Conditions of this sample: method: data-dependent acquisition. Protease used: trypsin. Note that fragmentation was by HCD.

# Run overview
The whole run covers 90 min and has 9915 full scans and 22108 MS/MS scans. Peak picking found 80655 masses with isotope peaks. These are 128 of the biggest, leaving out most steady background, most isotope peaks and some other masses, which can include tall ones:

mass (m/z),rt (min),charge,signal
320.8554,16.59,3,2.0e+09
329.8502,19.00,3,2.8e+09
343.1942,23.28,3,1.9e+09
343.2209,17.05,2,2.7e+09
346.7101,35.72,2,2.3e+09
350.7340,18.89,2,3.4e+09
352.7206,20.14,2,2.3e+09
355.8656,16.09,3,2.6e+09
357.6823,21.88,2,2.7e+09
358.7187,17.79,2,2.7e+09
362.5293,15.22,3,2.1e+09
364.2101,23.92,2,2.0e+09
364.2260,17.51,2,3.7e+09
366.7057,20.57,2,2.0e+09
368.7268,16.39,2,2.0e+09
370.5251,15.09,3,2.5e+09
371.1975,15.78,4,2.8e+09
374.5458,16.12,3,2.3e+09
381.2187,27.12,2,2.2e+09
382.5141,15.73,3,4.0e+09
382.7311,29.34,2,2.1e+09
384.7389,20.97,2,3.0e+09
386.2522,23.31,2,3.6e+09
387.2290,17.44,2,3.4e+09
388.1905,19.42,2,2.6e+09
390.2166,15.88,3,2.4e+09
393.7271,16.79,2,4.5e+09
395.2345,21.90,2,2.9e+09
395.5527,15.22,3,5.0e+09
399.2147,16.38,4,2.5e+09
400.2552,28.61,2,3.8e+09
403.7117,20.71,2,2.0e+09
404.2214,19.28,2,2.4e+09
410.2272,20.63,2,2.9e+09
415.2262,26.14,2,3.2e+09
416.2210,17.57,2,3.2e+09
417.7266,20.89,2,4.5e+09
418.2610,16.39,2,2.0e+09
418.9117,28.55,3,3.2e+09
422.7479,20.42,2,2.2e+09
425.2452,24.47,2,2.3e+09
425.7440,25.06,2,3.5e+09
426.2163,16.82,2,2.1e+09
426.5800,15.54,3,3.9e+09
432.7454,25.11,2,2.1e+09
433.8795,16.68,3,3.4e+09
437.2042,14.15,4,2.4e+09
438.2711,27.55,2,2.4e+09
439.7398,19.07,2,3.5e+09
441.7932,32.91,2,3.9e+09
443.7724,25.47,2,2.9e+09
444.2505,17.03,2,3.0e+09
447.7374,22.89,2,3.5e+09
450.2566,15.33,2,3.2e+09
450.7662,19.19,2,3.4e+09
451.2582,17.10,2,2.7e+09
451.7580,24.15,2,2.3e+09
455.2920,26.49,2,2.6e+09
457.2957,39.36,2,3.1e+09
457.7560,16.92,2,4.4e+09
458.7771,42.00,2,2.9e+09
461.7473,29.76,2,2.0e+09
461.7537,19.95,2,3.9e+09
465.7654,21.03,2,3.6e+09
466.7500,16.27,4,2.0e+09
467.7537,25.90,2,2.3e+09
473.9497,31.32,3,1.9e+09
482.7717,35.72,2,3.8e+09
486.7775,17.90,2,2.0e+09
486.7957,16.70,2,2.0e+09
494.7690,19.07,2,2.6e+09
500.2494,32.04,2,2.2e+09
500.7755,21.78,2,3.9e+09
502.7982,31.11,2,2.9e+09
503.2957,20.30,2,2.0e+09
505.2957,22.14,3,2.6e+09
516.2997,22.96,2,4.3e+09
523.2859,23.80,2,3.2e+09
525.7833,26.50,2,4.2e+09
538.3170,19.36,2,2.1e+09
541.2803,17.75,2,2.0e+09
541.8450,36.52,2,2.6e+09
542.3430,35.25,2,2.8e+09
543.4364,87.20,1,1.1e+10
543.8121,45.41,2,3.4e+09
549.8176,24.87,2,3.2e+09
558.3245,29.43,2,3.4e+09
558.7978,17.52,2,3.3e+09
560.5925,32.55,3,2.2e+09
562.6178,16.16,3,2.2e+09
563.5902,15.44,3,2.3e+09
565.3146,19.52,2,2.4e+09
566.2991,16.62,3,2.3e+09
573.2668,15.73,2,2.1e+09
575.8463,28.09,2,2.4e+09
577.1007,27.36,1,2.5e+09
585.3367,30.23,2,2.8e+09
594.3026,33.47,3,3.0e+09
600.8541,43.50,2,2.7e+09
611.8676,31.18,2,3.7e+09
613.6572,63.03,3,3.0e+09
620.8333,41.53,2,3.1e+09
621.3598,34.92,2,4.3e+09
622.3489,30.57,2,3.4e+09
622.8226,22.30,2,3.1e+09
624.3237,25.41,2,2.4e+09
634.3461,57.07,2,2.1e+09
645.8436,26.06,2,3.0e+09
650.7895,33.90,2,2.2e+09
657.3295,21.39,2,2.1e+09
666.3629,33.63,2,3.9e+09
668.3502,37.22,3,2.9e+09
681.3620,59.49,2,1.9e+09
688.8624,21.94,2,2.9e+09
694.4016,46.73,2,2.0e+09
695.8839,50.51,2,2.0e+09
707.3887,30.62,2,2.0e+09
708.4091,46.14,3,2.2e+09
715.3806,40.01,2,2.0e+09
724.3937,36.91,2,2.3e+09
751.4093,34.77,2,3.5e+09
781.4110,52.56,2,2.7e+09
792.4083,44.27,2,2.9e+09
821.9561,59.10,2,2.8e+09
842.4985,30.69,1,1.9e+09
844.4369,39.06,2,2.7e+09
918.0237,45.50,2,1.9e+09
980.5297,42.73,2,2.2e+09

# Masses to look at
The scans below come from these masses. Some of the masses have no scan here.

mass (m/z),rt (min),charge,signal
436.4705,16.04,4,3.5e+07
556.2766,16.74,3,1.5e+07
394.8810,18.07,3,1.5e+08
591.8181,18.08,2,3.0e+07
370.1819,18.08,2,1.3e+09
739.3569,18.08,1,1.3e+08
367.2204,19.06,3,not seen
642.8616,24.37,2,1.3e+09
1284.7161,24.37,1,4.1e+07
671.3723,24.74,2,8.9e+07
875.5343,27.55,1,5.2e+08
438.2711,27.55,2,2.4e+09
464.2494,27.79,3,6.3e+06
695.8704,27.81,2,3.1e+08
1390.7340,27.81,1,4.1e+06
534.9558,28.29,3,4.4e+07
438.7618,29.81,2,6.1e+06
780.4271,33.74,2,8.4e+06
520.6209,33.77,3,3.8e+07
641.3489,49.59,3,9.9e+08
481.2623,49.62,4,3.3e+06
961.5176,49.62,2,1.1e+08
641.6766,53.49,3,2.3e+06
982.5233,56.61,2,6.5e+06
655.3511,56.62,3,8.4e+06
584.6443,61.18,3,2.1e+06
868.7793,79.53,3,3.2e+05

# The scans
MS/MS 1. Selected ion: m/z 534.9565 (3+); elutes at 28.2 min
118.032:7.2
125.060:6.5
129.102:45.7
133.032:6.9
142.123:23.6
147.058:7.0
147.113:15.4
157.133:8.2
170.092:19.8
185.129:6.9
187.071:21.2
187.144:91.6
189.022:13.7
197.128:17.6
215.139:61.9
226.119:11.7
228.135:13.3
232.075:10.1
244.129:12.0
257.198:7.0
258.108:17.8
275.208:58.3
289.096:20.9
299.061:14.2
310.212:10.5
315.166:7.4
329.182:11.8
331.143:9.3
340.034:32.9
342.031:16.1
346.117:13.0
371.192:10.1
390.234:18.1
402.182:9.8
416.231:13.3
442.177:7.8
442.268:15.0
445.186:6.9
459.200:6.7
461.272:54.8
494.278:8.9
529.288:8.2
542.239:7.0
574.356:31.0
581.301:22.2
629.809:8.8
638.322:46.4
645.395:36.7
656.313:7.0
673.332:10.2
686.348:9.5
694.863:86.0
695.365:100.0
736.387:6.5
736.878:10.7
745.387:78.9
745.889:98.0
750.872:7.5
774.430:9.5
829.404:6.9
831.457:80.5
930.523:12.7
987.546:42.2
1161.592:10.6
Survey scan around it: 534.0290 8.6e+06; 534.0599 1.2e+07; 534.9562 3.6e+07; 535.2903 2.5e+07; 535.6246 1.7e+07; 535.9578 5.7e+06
Suggested sequence: no peptide assigned

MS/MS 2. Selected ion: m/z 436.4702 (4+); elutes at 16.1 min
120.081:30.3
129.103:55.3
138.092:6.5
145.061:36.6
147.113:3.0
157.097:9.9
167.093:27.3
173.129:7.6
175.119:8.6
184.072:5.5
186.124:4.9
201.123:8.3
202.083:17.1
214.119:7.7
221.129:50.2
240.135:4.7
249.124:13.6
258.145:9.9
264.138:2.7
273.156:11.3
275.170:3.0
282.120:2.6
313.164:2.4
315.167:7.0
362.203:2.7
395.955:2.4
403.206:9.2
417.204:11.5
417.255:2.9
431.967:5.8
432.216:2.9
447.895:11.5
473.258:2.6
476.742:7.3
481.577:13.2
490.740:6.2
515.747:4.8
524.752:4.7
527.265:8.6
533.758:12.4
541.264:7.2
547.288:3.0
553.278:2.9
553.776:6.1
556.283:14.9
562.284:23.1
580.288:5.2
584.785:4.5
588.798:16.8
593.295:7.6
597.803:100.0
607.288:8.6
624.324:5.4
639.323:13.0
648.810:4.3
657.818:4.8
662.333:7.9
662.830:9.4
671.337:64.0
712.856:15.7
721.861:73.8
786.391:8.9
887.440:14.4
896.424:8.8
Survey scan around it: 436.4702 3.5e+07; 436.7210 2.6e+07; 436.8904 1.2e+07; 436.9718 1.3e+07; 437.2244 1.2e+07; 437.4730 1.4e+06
Suggested sequence: SGGVTFAARPQDH(+57.02)SQK (moderate)
Peaks accounted for: 147.113 (y1) | 275.170 (y2) | 138.092 (y2^2) | 362.203 (y3) | 556.283 (y4) | 896.424 (y7) | 562.284 (y9^2) | 597.803 (y10^2) | 671.337 (y11^2) | 447.895 (y11^3) | 721.861 (y12^2) | 481.577 (y12^3) | 145.061 (b2) | 202.083 (b3) | 129.103 (y1-H2O) | 258.145 (y2-NH3) | 553.278 (y9-H2O^2) | 553.776 (y9-NH3^2) | 588.798 (y10-H2O^2) | 662.333 (y11-H2O^2) | 662.830 (y11-NH3^2) | 712.856 (y12-H2O^2) | 184.072 (b3-H2O) | 431.967 (precursor-H2O^4) | 432.216 (precursor-NH3^4) | 157.097 (int. GV) | 173.129 (int. VT-CO) | 201.123 (int. VT) | 214.119 (int. GGV) | 221.129 (int. TF-CO) | 249.124 (int. TF) | 282.120 (int. H(+57.02)S) | 315.167 (int. GGVT) | 120.081 (Imm-F)

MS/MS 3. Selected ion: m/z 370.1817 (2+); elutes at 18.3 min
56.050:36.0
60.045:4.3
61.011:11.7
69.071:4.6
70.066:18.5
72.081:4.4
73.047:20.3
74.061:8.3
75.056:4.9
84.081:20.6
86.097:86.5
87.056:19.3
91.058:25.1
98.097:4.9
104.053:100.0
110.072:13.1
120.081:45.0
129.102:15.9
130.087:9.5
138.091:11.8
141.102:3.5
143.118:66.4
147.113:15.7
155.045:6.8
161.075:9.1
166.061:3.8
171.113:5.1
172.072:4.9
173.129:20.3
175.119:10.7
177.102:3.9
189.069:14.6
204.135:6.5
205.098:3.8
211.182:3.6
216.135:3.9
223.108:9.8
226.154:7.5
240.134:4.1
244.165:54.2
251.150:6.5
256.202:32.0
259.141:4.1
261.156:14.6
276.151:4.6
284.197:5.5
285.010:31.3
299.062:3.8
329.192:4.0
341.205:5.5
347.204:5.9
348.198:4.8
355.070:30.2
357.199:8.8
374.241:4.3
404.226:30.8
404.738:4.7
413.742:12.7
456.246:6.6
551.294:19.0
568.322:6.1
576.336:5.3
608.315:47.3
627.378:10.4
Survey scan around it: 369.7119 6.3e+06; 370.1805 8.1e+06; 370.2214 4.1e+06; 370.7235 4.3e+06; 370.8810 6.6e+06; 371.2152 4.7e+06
Suggested sequence: MGFGATR (very high)
Peaks accounted for: 175.119 (y1) | 347.204 (y3) | 404.226 (y4) | 551.294 (y5) | 276.151 (y5^2) | 608.315 (y6) | 189.069 (b2) | 259.141 (y2-NH3) | 329.192 (y3-H2O) | 161.075 (a2) | 74.061 (Imm-T) | 104.053 (Imm-M) | 120.081 (Imm-F)

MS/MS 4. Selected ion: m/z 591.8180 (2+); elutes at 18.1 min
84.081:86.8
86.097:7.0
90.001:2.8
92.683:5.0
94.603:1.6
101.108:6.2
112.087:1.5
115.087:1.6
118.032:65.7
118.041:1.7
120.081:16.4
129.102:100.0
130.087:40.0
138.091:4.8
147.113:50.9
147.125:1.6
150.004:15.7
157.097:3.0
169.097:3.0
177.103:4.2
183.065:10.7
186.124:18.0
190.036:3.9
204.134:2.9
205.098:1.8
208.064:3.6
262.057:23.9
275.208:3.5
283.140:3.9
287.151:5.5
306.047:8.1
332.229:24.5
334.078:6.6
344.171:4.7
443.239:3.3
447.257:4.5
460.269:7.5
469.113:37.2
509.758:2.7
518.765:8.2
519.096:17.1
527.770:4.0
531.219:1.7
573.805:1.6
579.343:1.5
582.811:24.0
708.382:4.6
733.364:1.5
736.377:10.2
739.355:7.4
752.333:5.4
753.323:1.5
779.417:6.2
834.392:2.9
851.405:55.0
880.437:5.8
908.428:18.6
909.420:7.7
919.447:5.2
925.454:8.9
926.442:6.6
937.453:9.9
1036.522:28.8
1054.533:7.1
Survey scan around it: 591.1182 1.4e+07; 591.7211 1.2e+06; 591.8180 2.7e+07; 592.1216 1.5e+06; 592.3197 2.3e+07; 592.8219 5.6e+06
Suggested sequence: VGFRFEDGKK (very high)
Peaks accounted for: 147.113 (y1) | 275.208 (y2) | 332.229 (y3) | 447.257 (y4) | 157.097 (b2) | 460.269 (b4) | 736.377 (b6) | 851.405 (b7) | 908.428 (b8) | 1036.522 (b9) | 518.765 (b9^2) | 130.087 (y1-NH3) | 443.239 (b4-NH3) | 509.758 (b9-H2O^2) | 129.102 (a2) | 708.382 (a6) | 880.437 (a8) | 582.811 (precursor-H2O^2) | 177.103 (int. GF-CO) | 186.124 (int. GK) | 205.098 (int. GF) | 84.081 (Imm-K-NH3) | 101.108 (Imm-K) | 112.087 (Imm-R-NH3) | 120.081 (Imm-F)

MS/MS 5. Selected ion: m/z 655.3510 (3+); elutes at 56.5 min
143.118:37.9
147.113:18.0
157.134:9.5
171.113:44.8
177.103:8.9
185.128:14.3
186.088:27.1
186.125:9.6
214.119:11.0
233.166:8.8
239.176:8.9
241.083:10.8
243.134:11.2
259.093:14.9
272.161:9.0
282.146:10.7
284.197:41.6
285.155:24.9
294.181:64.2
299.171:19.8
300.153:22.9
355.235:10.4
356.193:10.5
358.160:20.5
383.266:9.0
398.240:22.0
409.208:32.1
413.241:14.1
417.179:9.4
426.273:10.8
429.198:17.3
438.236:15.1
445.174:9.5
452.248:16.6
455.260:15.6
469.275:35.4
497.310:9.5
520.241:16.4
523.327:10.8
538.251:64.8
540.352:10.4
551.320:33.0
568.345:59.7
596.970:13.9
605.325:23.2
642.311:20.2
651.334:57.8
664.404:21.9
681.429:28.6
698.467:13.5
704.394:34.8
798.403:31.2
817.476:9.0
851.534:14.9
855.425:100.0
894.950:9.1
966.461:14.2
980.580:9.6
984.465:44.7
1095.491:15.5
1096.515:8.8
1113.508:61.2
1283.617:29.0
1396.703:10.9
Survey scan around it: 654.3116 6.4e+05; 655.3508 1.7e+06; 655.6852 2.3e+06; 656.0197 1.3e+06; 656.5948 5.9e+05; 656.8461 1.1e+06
Suggested sequence: VAIANVLK(+42.01)EEGFIEDFK (high)
Peaks accounted for: 147.113 (y1) | 294.181 (y2) | 409.208 (y3) | 538.251 (y4) | 651.334 (y5) | 798.403 (y6) | 855.425 (y7) | 984.465 (y8) | 1113.508 (y9) | 1283.617 (y10) | 642.311 (y10^2) | 1396.703 (y11) | 171.113 (b2) | 284.197 (b3) | 355.235 (b4) | 469.275 (b5) | 568.345 (b6) | 681.429 (b7) | 851.534 (b8) | 426.273 (b8^2) | 980.580 (b9) | 520.241 (y4-H2O) | 966.461 (y8-H2O) | 1095.491 (y9-H2O) | 452.248 (b5-NH3) | 551.320 (b6-NH3) | 664.404 (b7-NH3) | 143.118 (a2) | 540.352 (a6) | 157.134 (int. AI-CO) | 185.128 (int. AI) | 186.088 (int. AN) | 186.125 (int. NV-CO) | 214.119 (int. NV) | 241.083 (int. EE-H2O) | 243.134 (int. IE) | 259.093 (int. EE) | 272.161 (int. K(+42.01)E-CO) | 282.146 (int. K(+42.01)E-H2O) | 285.155 (int. ANV) | 299.171 (int. IAN) | 300.153 (int. K(+42.01)E) | 358.160 (int. IED) | 383.266 (int. VLK(+42.01)) | 398.240 (int. IANV) | 413.241 (int. LK(+42.01)E) | 429.198 (int. K(+42.01)EE) | 497.310 (int. NVLK(+42.01))

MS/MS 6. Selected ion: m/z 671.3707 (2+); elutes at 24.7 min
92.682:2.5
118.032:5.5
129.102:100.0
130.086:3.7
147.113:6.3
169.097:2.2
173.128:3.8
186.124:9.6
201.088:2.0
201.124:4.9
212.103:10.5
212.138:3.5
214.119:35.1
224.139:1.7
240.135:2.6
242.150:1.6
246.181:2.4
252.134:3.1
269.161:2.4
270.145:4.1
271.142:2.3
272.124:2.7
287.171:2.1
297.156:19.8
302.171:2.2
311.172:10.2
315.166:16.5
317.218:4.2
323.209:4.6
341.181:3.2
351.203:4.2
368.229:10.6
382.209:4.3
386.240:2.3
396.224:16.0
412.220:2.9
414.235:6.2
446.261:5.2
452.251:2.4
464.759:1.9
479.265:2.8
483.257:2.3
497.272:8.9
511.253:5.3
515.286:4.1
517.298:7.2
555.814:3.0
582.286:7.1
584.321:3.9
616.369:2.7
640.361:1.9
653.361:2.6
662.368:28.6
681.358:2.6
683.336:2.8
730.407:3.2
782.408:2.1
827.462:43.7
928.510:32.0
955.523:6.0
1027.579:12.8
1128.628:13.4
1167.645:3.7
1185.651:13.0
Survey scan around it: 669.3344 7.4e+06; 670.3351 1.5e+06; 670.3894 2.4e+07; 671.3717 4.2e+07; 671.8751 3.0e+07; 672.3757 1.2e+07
Suggested sequence: (+57.02)-VGTVTPNVAEAVK (moderate)
Peaks accounted for: 147.113 (y1) | 246.181 (y2) | 317.218 (y3) | 446.261 (y4) | 517.298 (y5) | 616.369 (y6) | 730.407 (y7) | 827.462 (y8) | 928.510 (y9) | 464.759 (y9^2) | 1027.579 (y10) | 1128.628 (y11) | 1185.651 (y12) | 214.119 (b2) | 315.166 (b3) | 414.235 (b4) | 515.286 (b5) | 130.086 (y1-NH3) | 555.814 (y11-H2O^2) | 1167.645 (y12-H2O) | 584.321 (y12-H2O^2) | 297.156 (b3-H2O) | 396.224 (b4-H2O) | 497.272 (b5-H2O) | 129.102 (a1) | 186.124 (a2) | 287.171 (a3) | 386.240 (a4) | 662.368 (precursor-H2O^2) | 173.128 (int. TV-CO) | 201.088 (int. AE) | 201.124 (int. TV) | 212.103 (int. PN) | 272.124 (int. AEA) | 302.171 (int. TVT) | 311.172 (int. PNV) | 382.209 (int. PNVA) | 412.220 (int. VTPN) | 511.253 (int. PNVAE) | 582.286 (int. PNVAEA)

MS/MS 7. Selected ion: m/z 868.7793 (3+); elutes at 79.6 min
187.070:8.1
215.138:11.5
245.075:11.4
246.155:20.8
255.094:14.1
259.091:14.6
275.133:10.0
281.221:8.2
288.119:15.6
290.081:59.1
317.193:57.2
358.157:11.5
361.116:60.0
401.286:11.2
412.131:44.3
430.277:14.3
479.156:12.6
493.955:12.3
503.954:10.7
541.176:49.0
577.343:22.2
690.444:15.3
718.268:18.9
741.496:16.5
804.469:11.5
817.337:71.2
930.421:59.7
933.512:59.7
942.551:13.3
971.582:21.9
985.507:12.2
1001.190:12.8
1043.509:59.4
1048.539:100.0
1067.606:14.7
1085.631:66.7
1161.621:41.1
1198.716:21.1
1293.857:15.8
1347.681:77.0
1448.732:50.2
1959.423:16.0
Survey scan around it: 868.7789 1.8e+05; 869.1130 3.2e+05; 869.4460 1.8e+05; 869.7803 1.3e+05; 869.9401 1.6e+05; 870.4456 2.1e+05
Suggested sequence: (+43.01)-DMALEDVLIITGELDENLFLAAR (moderate)
Peaks accounted for: 246.155 (y2) | 317.193 (y3) | 430.277 (y4) | 577.343 (y5) | 804.469 (y7) | 933.512 (y8) | 1048.539 (y9) | 1161.621 (y10) | 1347.681 (y12) | 1448.732 (y13) | 290.081 (b2) | 361.116 (b3) | 718.268 (b6) | 817.337 (b7) | 930.421 (b8) | 1043.509 (b9) | 187.070 (int. GE) | 215.138 (int. IT) | 245.075 (int. ED) | 288.119 (int. TGE) | 358.157 (int. LED)

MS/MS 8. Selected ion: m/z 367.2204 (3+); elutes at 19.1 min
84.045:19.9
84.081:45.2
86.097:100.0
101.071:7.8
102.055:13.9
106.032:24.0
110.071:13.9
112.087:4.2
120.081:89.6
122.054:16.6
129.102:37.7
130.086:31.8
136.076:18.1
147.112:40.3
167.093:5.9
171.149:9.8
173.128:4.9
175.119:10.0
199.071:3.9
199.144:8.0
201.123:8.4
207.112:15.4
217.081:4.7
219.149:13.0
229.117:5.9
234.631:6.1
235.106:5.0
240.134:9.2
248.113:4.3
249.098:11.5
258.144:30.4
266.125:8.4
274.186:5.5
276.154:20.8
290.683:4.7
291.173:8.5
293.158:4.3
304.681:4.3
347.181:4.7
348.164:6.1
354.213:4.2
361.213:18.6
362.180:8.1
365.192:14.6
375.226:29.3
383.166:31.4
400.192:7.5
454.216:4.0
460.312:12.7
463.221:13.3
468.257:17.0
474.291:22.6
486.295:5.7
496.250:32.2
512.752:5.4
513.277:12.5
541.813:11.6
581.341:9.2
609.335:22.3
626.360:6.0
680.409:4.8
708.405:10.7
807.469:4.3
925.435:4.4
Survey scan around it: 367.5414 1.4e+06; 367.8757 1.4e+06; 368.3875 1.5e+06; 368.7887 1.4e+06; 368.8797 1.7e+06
Suggested sequence: QDRLIVVEK (very high)
Peaks accounted for: 147.112 (y1) | 276.154 (y2) | 375.226 (y3) | 474.291 (y4) | 486.295 (y8^2) | 400.192 (b3) | 513.277 (b4) | 626.360 (b5) | 129.102 (y1-H2O) | 130.086 (y1-NH3) | 258.144 (y2-H2O) | 383.166 (b3-NH3) | 496.250 (b4-NH3) | 609.335 (b5-NH3) | 304.681 (b5-H2O^2) | 708.405 (b6-NH3) | 354.213 (b6-H2O^2) | 807.469 (b7-NH3) | 101.071 (a1) | 361.213 (precursor-H2O^3) | 171.149 (int. VV-CO) | 199.144 (int. VV) | 201.123 (int. VE-CO) | 229.117 (int. VE) | 84.045 (Imm-E-H2O) | 84.081 (Imm-K-NH3) | 86.097 (Imm-L/I) | 102.055 (Imm-E) | 112.087 (Imm-R-NH3)

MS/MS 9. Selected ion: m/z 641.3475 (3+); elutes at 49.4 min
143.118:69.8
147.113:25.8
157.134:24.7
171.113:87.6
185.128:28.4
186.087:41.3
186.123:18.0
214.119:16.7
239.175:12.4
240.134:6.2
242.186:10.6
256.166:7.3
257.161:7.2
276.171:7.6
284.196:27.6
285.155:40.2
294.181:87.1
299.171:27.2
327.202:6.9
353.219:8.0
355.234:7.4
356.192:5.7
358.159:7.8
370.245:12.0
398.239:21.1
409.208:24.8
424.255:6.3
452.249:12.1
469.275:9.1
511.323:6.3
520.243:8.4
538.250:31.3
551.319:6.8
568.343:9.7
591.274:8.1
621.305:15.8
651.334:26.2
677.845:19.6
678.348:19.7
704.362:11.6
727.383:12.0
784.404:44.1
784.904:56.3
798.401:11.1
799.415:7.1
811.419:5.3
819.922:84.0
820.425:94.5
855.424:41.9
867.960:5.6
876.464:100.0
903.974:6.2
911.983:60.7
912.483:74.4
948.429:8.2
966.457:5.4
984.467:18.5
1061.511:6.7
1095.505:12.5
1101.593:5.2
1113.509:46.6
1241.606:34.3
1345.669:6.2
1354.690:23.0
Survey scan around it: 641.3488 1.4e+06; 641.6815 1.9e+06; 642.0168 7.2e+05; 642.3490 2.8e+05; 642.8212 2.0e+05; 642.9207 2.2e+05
Against scan 5, the neutral mass is about 42.01 Da lighter. The peaks in common include that scan's y2, y3, y4, y5, y6, y7, y8 and y9. Shifted by that mass, divided by the ion's charge: scan 5's y10 to 1241.606, y10^2 to 621.305, y11 to 1354.690.
Suggested sequence: VAIANVLKEEGFIEDFK (very high)
Peaks accounted for: 147.113 (y1) | 294.181 (y2) | 409.208 (y3) | 538.250 (y4) | 651.334 (y5) | 798.401 (y6) | 855.424 (y7) | 984.467 (y8) | 1113.509 (y9) | 1241.606 (y10) | 621.305 (y10^2) | 1354.690 (y11) | 677.845 (y11^2) | 727.383 (y12^2) | 784.404 (y13^2) | 819.922 (y14^2) | 876.464 (y15^2) | 911.983 (y16^2) | 171.113 (b2) | 284.196 (b3) | 355.234 (b4) | 469.275 (b5) | 568.343 (b6) | 276.171 (y2-H2O) | 520.243 (y4-H2O) | 966.457 (y8-H2O) | 1095.505 (y9-H2O) | 452.249 (b5-NH3) | 551.319 (b6-NH3) | 143.118 (a2) | 157.134 (int. AI-CO) | 185.128 (int. AI) | 186.087 (int. AN) | 186.123 (int. NV-CO) | 214.119 (int. NV) | 242.186 (int. LK) | 256.166 (int. AIA) | 285.155 (int. ANV) | 299.171 (int. IAN) | 327.202 (int. NVL) | 358.159 (int. IED) | 398.239 (int. IANV) | 678.348 (y11^2+i) | 784.904 (y13^2+i) | 820.425 (y14^2+i) | 912.483 (y16^2+i)

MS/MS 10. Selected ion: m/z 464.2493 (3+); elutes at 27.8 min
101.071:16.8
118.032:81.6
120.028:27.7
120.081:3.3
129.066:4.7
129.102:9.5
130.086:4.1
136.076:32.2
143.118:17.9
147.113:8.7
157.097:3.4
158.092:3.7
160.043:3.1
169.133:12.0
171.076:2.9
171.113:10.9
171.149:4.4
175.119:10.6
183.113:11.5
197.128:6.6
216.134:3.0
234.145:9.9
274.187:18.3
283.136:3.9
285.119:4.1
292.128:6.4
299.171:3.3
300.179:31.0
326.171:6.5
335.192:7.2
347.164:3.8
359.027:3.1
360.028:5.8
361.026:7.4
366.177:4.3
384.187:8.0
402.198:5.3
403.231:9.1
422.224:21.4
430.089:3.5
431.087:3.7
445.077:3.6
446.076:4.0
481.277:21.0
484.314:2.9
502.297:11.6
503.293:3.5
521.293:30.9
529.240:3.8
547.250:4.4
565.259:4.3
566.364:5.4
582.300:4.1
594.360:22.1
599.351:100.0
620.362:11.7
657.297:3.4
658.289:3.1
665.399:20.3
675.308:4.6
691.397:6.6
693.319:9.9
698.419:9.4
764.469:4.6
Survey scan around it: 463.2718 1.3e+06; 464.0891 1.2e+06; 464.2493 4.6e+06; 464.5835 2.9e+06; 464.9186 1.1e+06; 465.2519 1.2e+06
Suggested sequence: VGGSTYQVPVEVR (very high)
Peaks accounted for: 175.119 (y1) | 274.187 (y2) | 403.231 (y3) | 502.297 (y4) | 599.351 (y5) | 300.179 (y5^2) | 698.419 (y6) | 157.097 (b2) | 402.198 (b5) | 565.259 (b6) | 693.319 (b7) | 158.092 (y1-NH3) | 283.136 (b4-H2O) | 384.187 (b5-H2O) | 547.250 (b6-H2O) | 675.308 (b7-H2O) | 129.102 (a2) | 326.171 (int. PVE) | 101.071 (Imm-Q) | 136.076 (Imm-Y)

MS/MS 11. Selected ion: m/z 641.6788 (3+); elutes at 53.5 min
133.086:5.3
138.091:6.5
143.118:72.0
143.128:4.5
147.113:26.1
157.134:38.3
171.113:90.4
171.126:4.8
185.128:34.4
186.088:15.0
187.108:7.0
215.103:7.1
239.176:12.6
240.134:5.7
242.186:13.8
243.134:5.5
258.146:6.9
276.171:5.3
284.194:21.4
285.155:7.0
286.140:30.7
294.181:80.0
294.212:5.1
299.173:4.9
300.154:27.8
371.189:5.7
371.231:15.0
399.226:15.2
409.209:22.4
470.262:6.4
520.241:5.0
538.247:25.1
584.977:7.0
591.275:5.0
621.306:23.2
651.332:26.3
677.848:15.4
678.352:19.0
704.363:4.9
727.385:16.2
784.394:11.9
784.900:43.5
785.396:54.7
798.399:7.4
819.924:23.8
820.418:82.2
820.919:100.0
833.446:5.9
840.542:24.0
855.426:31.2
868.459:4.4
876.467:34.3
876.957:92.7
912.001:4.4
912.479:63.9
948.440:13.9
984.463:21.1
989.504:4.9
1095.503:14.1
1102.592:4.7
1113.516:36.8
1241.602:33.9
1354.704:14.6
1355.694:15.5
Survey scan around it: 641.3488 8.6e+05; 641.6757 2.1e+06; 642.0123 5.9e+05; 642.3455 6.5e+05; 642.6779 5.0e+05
Compared with scan 9, this peptide measures about 0.99 Da heavier. Shared peaks include that scan's y7, y8, y9, y10, y10^2, y11, y11^2 and y12^2. Shifted by that mass, divided by the ion's charge: scan 9's b5 to 470.262, y13^2 to 784.900, y14^2 to 820.418, y15^2 to 876.957, y16^2 to 912.479.
Suggested sequence: VAIAN(+0.98)VLKEEGFIEDFK (high)
Peaks accounted for: 147.113 (y1) | 294.181 (y2) | 409.209 (y3) | 538.247 (y4) | 651.332 (y5) | 798.399 (y6) | 855.426 (y7) | 984.463 (y8) | 1113.516 (y9) | 1241.602 (y10) | 621.306 (y10^2) | 1354.704 (y11) | 677.848 (y11^2) | 727.385 (y12^2) | 784.900 (y13^2) | 820.418 (y14^2) | 876.957 (y15^2) | 584.977 (y15^3) | 912.479 (y16^2) | 171.113 (b2) | 284.194 (b3) | 470.262 (b5) | 276.171 (y2-H2O) | 520.241 (y4-H2O) | 1095.503 (y9-H2O) | 868.459 (y15-NH3^2) | 143.118 (a2) | 157.134 (int. AI-CO) | 185.128 (int. AI) | 187.108 (int. N(+0.98)V-CO) | 215.103 (int. N(+0.98)V) | 240.134 (int. KE-H2O) | 242.186 (int. LK) | 243.134 (int. IE) | 258.146 (int. KE) | 286.140 (int. AN(+0.98)V) | 300.154 (int. IAN(+0.98)) | 371.189 (int. AIAN(+0.98)) | 371.231 (int. LKE) | 399.226 (int. IAN(+0.98)V) | 678.352 (y11^2+i) | 785.396 (y13^2+i) | 820.919 (y14^2+i)

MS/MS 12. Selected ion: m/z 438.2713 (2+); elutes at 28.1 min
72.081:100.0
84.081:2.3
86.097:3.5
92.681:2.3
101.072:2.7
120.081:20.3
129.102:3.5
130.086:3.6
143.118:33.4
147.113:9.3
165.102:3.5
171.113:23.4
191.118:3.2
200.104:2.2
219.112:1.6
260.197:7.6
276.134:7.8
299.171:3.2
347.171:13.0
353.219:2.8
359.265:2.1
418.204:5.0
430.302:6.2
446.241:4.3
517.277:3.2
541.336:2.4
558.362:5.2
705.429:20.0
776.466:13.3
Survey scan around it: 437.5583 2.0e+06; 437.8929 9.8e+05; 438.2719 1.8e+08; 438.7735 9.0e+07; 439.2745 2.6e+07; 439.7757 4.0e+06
Suggested sequence: VAFQAVIK (very high)
Peaks accounted for: 147.113 (y1) | 260.197 (y2) | 359.265 (y3) | 430.302 (y4) | 558.362 (y5) | 705.429 (y6) | 353.219 (y6^2) | 776.466 (y7) | 171.113 (b2) | 446.241 (b4) | 517.277 (b5) | 129.102 (y1-H2O) | 130.086 (y1-NH3) | 541.336 (y5-NH3) | 143.118 (a2) | 191.118 (int. AF-CO) | 200.104 (int. QA) | 219.112 (int. AF) | 276.134 (int. FQ) | 299.171 (int. QAV) | 347.171 (int. AFQ) | 72.081 (Imm-V) | 84.081 (Imm-K-NH3) | 86.097 (Imm-L/I) | 101.072 (Imm-Q) | 120.081 (Imm-F)

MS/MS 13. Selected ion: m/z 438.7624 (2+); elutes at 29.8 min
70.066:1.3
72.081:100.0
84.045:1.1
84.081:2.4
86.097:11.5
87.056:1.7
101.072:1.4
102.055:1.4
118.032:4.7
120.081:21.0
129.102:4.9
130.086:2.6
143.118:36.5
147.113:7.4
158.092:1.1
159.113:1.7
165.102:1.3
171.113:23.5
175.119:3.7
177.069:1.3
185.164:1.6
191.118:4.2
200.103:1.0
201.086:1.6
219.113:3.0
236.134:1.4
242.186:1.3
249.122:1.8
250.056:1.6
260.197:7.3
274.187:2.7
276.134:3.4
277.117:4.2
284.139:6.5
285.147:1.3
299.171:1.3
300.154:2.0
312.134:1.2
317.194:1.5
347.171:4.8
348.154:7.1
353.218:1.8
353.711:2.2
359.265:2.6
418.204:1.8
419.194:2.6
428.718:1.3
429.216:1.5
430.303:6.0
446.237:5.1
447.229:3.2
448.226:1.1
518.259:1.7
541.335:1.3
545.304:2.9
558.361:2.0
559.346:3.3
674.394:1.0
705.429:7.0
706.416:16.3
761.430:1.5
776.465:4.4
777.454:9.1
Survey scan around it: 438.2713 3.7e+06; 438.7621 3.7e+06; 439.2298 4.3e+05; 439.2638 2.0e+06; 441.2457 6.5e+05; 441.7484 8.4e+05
Against scan 12, this peptide measures about 0.98 Da heavier. The peaks in common include that scan's b2, y1, y2, y3 and y4. Shifted by that mass, divided by the ion's charge: that scan's b4 to 447.229, b5 to 518.259, y5 to 559.346, y6 to 706.416, y6^2 to 353.711.
Suggested sequence: VAFQ(+0.98)AVIK (high)
Peaks accounted for: 147.113 (y1) | 260.197 (y2) | 359.265 (y3) | 430.303 (y4) | 559.346 (y5) | 706.416 (y6) | 353.711 (y6^2) | 777.454 (y7) | 171.113 (b2) | 447.229 (b4) | 518.259 (b5) | 129.102 (y1-H2O) | 130.086 (y1-NH3) | 242.186 (y2-H2O) | 429.216 (b4-H2O) | 143.118 (a2) | 191.118 (int. AF-CO) | 201.086 (int. Q(+0.98)A) | 219.113 (int. AF) | 249.122 (int. FQ(+0.98)-CO) | 277.117 (int. FQ(+0.98)) | 300.154 (int. Q(+0.98)AV) | 348.154 (int. AFQ(+0.98)) | 419.194 (int. AFQ(+0.98)A) | 72.081 (Imm-V) | 84.081 (Imm-K-NH3) | 86.097 (Imm-L/I) | 120.081 (Imm-F)

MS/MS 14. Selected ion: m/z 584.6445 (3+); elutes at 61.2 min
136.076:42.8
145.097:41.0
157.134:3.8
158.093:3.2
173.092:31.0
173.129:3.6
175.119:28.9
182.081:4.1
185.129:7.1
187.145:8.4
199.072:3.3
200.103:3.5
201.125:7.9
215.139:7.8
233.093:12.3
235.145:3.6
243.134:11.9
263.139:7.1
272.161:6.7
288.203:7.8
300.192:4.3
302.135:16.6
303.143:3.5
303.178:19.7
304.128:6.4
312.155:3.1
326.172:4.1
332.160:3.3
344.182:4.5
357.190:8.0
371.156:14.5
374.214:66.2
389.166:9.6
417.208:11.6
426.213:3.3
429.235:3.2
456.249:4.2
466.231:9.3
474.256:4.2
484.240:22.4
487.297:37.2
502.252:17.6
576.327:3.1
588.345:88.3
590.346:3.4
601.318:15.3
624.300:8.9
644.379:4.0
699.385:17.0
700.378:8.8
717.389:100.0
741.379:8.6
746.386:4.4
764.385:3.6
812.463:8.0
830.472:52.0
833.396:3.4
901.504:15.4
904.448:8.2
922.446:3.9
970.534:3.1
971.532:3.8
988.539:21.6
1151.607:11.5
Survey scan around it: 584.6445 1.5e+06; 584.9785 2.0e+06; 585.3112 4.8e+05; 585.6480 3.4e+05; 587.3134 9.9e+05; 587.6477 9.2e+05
Suggested sequence: TAESIVYSALETLAQR (very high)
Peaks accounted for: 175.119 (y1) | 303.178 (y2) | 374.214 (y3) | 487.297 (y4) | 588.345 (y5) | 717.389 (y6) | 830.472 (y7) | 901.504 (y8) | 988.539 (y9) | 1151.607 (y10) | 173.092 (b2) | 302.135 (b3) | 389.166 (b4) | 502.252 (b5) | 601.318 (b6) | 764.385 (b7) | 922.446 (b9) | 158.093 (y1-NH3) | 357.190 (y3-NH3) | 699.385 (y6-H2O) | 812.463 (y7-H2O) | 970.534 (y9-H2O) | 371.156 (b4-H2O) | 484.240 (b5-H2O) | 833.396 (b8-H2O) | 904.448 (b9-H2O) | 145.097 (a2) | 474.256 (a5) | 157.134 (int. AL-CO) | 173.129 (int. SI-CO) | 185.129 (int. AL) | 187.145 (int. TL-CO) | 200.103 (int. AQ) | 201.125 (int. SI) | 215.139 (int. TL) | 235.145 (int. VY-CO) | 243.134 (int. LE) | 263.139 (int. VY) | 272.161 (int. SAL) | 300.192 (int. SIV) | 326.172 (int. LET-H2O) | 344.182 (int. LET) | 429.235 (int. ESIV) | 136.076 (Imm-Y) | 971.532 (y9-H2O+i)

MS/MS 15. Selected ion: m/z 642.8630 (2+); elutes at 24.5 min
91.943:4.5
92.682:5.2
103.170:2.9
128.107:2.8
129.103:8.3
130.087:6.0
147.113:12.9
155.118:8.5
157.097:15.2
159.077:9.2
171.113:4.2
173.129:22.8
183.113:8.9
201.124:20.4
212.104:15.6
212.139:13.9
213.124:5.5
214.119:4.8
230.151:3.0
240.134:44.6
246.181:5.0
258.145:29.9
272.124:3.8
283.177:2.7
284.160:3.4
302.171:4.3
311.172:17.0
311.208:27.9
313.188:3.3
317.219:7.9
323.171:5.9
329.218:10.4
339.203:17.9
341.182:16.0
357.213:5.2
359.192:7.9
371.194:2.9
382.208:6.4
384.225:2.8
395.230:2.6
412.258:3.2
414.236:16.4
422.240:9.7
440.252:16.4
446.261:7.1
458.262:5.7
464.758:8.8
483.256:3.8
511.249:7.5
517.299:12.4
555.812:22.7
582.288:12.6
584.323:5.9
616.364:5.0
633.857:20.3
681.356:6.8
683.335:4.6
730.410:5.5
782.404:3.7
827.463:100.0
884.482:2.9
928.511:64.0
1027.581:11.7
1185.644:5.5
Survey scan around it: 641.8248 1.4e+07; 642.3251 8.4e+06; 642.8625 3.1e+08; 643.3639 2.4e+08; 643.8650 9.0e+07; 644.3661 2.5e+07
Suggested sequence: VGTVTPNVAEAVK (very high)
Peaks accounted for: 147.113 (y1) | 246.181 (y2) | 317.219 (y3) | 446.261 (y4) | 517.299 (y5) | 616.364 (y6) | 730.410 (y7) | 827.463 (y8) | 414.236 (y8^2) | 928.511 (y9) | 464.758 (y9^2) | 1027.581 (y10) | 1185.644 (y12) | 157.097 (b2) | 258.145 (b3) | 357.213 (b4) | 458.262 (b5) | 130.087 (y1-NH3) | 555.812 (y11-H2O^2) | 584.323 (y12-H2O^2) | 240.134 (b3-H2O) | 339.203 (b4-H2O) | 440.252 (b5-H2O) | 129.103 (a2) | 230.151 (a3) | 329.218 (a4) | 633.857 (precursor-H2O^2) | 159.077 (int. GT) | 171.113 (int. VA) | 173.129 (int. TV-CO) | 183.113 (int. TV-H2O) | 201.124 (int. TV) | 212.104 (int. PN) | 214.119 (int. NV) | 272.124 (int. AEA) | 284.160 (int. TVT-H2O) | 302.171 (int. TVT) | 311.172 (int. PNV) | 359.192 (int. GTVT) | 371.194 (int. VAEA) | 382.208 (int. PNVA) | 511.249 (int. PNVAE) | 582.288 (int. PNVAEA)

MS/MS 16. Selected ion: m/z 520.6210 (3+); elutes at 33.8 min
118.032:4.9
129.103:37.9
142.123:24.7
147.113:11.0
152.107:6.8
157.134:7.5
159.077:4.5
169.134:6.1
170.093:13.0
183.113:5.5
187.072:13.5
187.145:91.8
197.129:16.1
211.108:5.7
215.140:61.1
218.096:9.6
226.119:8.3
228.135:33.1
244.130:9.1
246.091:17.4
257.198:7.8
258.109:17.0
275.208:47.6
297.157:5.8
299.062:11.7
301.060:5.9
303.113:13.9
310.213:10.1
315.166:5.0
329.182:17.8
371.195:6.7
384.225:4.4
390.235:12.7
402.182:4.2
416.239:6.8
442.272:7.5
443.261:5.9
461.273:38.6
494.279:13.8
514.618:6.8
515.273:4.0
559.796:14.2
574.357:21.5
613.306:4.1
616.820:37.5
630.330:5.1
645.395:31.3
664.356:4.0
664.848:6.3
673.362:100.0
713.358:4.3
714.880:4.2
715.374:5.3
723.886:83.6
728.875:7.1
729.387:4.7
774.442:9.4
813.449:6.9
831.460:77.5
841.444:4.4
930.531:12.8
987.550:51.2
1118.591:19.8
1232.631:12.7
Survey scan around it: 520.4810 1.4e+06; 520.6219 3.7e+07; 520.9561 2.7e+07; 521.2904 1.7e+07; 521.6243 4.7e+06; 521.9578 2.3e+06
Suggested sequence: ITLNMGVGEAIADKK (very high)
Peaks accounted for: 147.113 (y1) | 275.208 (y2) | 390.235 (y3) | 461.273 (y4) | 574.357 (y5) | 645.395 (y6) | 774.442 (y7) | 831.460 (y8) | 930.531 (y9) | 987.550 (y10) | 494.279 (y10^2) | 1118.591 (y11) | 559.796 (y11^2) | 1232.631 (y12) | 616.820 (y12^2) | 673.362 (y13^2) | 723.886 (y14^2) | 215.140 (b2) | 442.272 (b4) | 630.330 (b6) | 129.103 (y1-H2O) | 257.198 (y2-H2O) | 443.261 (y4-H2O) | 813.449 (y8-H2O) | 664.356 (y13-H2O^2) | 664.848 (y13-NH3^2) | 714.880 (y14-H2O^2) | 715.374 (y14-NH3^2) | 197.129 (b2-H2O) | 310.213 (b3-H2O) | 613.306 (b6-NH3) | 187.145 (a2) | 514.618 (precursor-H2O^3) | 159.077 (int. GE-CO) | 187.072 (int. GE) | 218.096 (int. NM-CO) | 228.135 (int. LN) | 244.130 (int. DK) | 246.091 (int. NM) | 258.109 (int. GEA) | 303.113 (int. NMG) | 315.166 (int. ADK) | 329.182 (int. TLN) | 371.195 (int. GEAI) | 402.182 (int. NMGV)

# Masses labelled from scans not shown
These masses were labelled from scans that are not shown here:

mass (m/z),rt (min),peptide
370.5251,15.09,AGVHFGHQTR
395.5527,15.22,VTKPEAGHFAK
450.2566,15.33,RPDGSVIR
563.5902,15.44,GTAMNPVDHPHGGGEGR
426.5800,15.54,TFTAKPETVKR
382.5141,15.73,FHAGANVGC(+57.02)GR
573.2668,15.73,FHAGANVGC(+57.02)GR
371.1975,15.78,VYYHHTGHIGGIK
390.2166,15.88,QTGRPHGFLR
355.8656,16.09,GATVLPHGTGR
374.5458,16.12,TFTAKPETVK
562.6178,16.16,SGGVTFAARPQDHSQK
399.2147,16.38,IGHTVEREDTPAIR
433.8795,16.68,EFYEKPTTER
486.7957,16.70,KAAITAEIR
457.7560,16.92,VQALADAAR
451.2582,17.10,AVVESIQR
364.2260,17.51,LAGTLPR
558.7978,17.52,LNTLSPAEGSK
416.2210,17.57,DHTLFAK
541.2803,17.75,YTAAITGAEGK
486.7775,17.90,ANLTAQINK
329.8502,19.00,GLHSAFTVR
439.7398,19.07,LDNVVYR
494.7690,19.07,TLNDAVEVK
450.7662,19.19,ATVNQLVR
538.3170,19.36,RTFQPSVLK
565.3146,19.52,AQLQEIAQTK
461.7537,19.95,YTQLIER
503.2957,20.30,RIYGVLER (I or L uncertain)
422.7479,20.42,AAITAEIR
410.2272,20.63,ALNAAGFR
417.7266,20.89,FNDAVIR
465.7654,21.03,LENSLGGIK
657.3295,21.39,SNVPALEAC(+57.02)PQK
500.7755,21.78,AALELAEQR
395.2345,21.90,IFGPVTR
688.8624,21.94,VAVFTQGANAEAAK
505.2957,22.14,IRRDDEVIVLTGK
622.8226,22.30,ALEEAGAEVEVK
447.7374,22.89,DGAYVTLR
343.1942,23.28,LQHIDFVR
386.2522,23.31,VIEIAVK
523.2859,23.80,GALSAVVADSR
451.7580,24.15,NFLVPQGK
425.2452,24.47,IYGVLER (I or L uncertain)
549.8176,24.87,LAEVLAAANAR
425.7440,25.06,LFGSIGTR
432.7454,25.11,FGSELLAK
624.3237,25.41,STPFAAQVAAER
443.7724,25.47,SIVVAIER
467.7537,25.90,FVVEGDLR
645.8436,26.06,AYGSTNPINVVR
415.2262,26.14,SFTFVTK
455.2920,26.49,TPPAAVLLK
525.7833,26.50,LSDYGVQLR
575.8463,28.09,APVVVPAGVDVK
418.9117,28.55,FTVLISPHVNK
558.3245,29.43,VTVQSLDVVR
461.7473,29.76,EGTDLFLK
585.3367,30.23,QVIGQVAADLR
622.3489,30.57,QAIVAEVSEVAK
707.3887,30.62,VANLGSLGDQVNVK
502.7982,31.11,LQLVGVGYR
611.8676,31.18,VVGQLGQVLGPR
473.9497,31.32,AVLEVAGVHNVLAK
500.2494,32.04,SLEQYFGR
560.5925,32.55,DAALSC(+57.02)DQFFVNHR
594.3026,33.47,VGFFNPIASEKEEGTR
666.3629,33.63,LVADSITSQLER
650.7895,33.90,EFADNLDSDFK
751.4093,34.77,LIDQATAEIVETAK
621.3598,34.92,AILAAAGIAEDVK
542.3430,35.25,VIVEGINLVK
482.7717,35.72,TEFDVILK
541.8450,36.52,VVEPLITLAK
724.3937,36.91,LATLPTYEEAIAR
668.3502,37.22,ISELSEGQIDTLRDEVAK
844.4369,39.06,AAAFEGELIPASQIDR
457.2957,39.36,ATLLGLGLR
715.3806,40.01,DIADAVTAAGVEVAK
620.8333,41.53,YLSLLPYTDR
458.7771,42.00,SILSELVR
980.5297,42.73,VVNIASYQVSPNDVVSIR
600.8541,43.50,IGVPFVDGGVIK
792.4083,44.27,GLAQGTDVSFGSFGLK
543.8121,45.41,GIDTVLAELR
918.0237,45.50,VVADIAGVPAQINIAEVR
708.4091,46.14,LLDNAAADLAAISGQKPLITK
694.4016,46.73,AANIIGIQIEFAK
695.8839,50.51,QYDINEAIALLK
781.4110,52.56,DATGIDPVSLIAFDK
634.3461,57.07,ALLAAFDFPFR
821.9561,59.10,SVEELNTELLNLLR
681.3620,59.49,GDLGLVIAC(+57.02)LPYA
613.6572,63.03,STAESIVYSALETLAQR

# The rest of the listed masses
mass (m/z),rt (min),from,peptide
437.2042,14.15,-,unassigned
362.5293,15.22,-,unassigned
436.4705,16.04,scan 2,SGGVTFAARPQDH(+57.02)SQK (uncertain)
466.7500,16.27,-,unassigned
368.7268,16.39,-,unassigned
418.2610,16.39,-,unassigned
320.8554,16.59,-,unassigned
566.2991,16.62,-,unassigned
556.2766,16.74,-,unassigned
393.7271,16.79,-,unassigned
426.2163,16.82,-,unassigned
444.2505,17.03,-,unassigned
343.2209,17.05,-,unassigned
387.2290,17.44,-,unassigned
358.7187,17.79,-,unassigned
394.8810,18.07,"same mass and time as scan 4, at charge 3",VGFRFEDGKK
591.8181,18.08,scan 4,VGFRFEDGKK
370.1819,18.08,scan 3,MGFGATR
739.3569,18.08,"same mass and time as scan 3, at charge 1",MGFGATR
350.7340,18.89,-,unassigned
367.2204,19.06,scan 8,QDRLIVVEK
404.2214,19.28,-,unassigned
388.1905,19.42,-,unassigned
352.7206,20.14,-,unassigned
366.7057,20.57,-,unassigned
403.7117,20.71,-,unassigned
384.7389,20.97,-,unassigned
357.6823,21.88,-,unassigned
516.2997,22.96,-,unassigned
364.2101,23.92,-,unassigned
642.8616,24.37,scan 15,VGTVTPNVAEAVK
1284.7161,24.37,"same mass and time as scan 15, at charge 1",VGTVTPNVAEAVK
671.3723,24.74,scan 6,(+57.02)-VGTVTPNVAEAVK (uncertain)
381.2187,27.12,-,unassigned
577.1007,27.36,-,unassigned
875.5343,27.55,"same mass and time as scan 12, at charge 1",VAFQAVIK
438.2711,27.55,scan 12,VAFQAVIK
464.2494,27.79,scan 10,VGGSTYQVPVEVR
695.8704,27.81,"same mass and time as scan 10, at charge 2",VGGSTYQVPVEVR
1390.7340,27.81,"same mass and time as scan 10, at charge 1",VGGSTYQVPVEVR
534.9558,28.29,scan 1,unassigned
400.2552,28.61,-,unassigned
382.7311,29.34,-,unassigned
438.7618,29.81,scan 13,VAFQ(+0.98)AVIK
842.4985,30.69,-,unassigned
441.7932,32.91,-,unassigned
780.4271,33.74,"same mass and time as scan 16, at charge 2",ITLNMGVGEAIADKK
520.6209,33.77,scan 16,ITLNMGVGEAIADKK
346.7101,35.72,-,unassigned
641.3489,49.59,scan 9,VAIANVLKEEGFIEDFK
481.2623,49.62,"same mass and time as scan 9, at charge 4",VAIANVLKEEGFIEDFK
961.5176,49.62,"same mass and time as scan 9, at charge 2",VAIANVLKEEGFIEDFK
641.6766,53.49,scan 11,VAIAN(+0.98)VLKEEGFIEDFK
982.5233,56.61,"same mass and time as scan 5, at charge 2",VAIANVLK(+42.01)EEGFIEDFK
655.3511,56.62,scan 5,VAIANVLK(+42.01)EEGFIEDFK
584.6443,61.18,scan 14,TAESIVYSALETLAQR
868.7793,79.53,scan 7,(+43.01)-DMALEDVLIITGELDENLFLAAR (uncertain)
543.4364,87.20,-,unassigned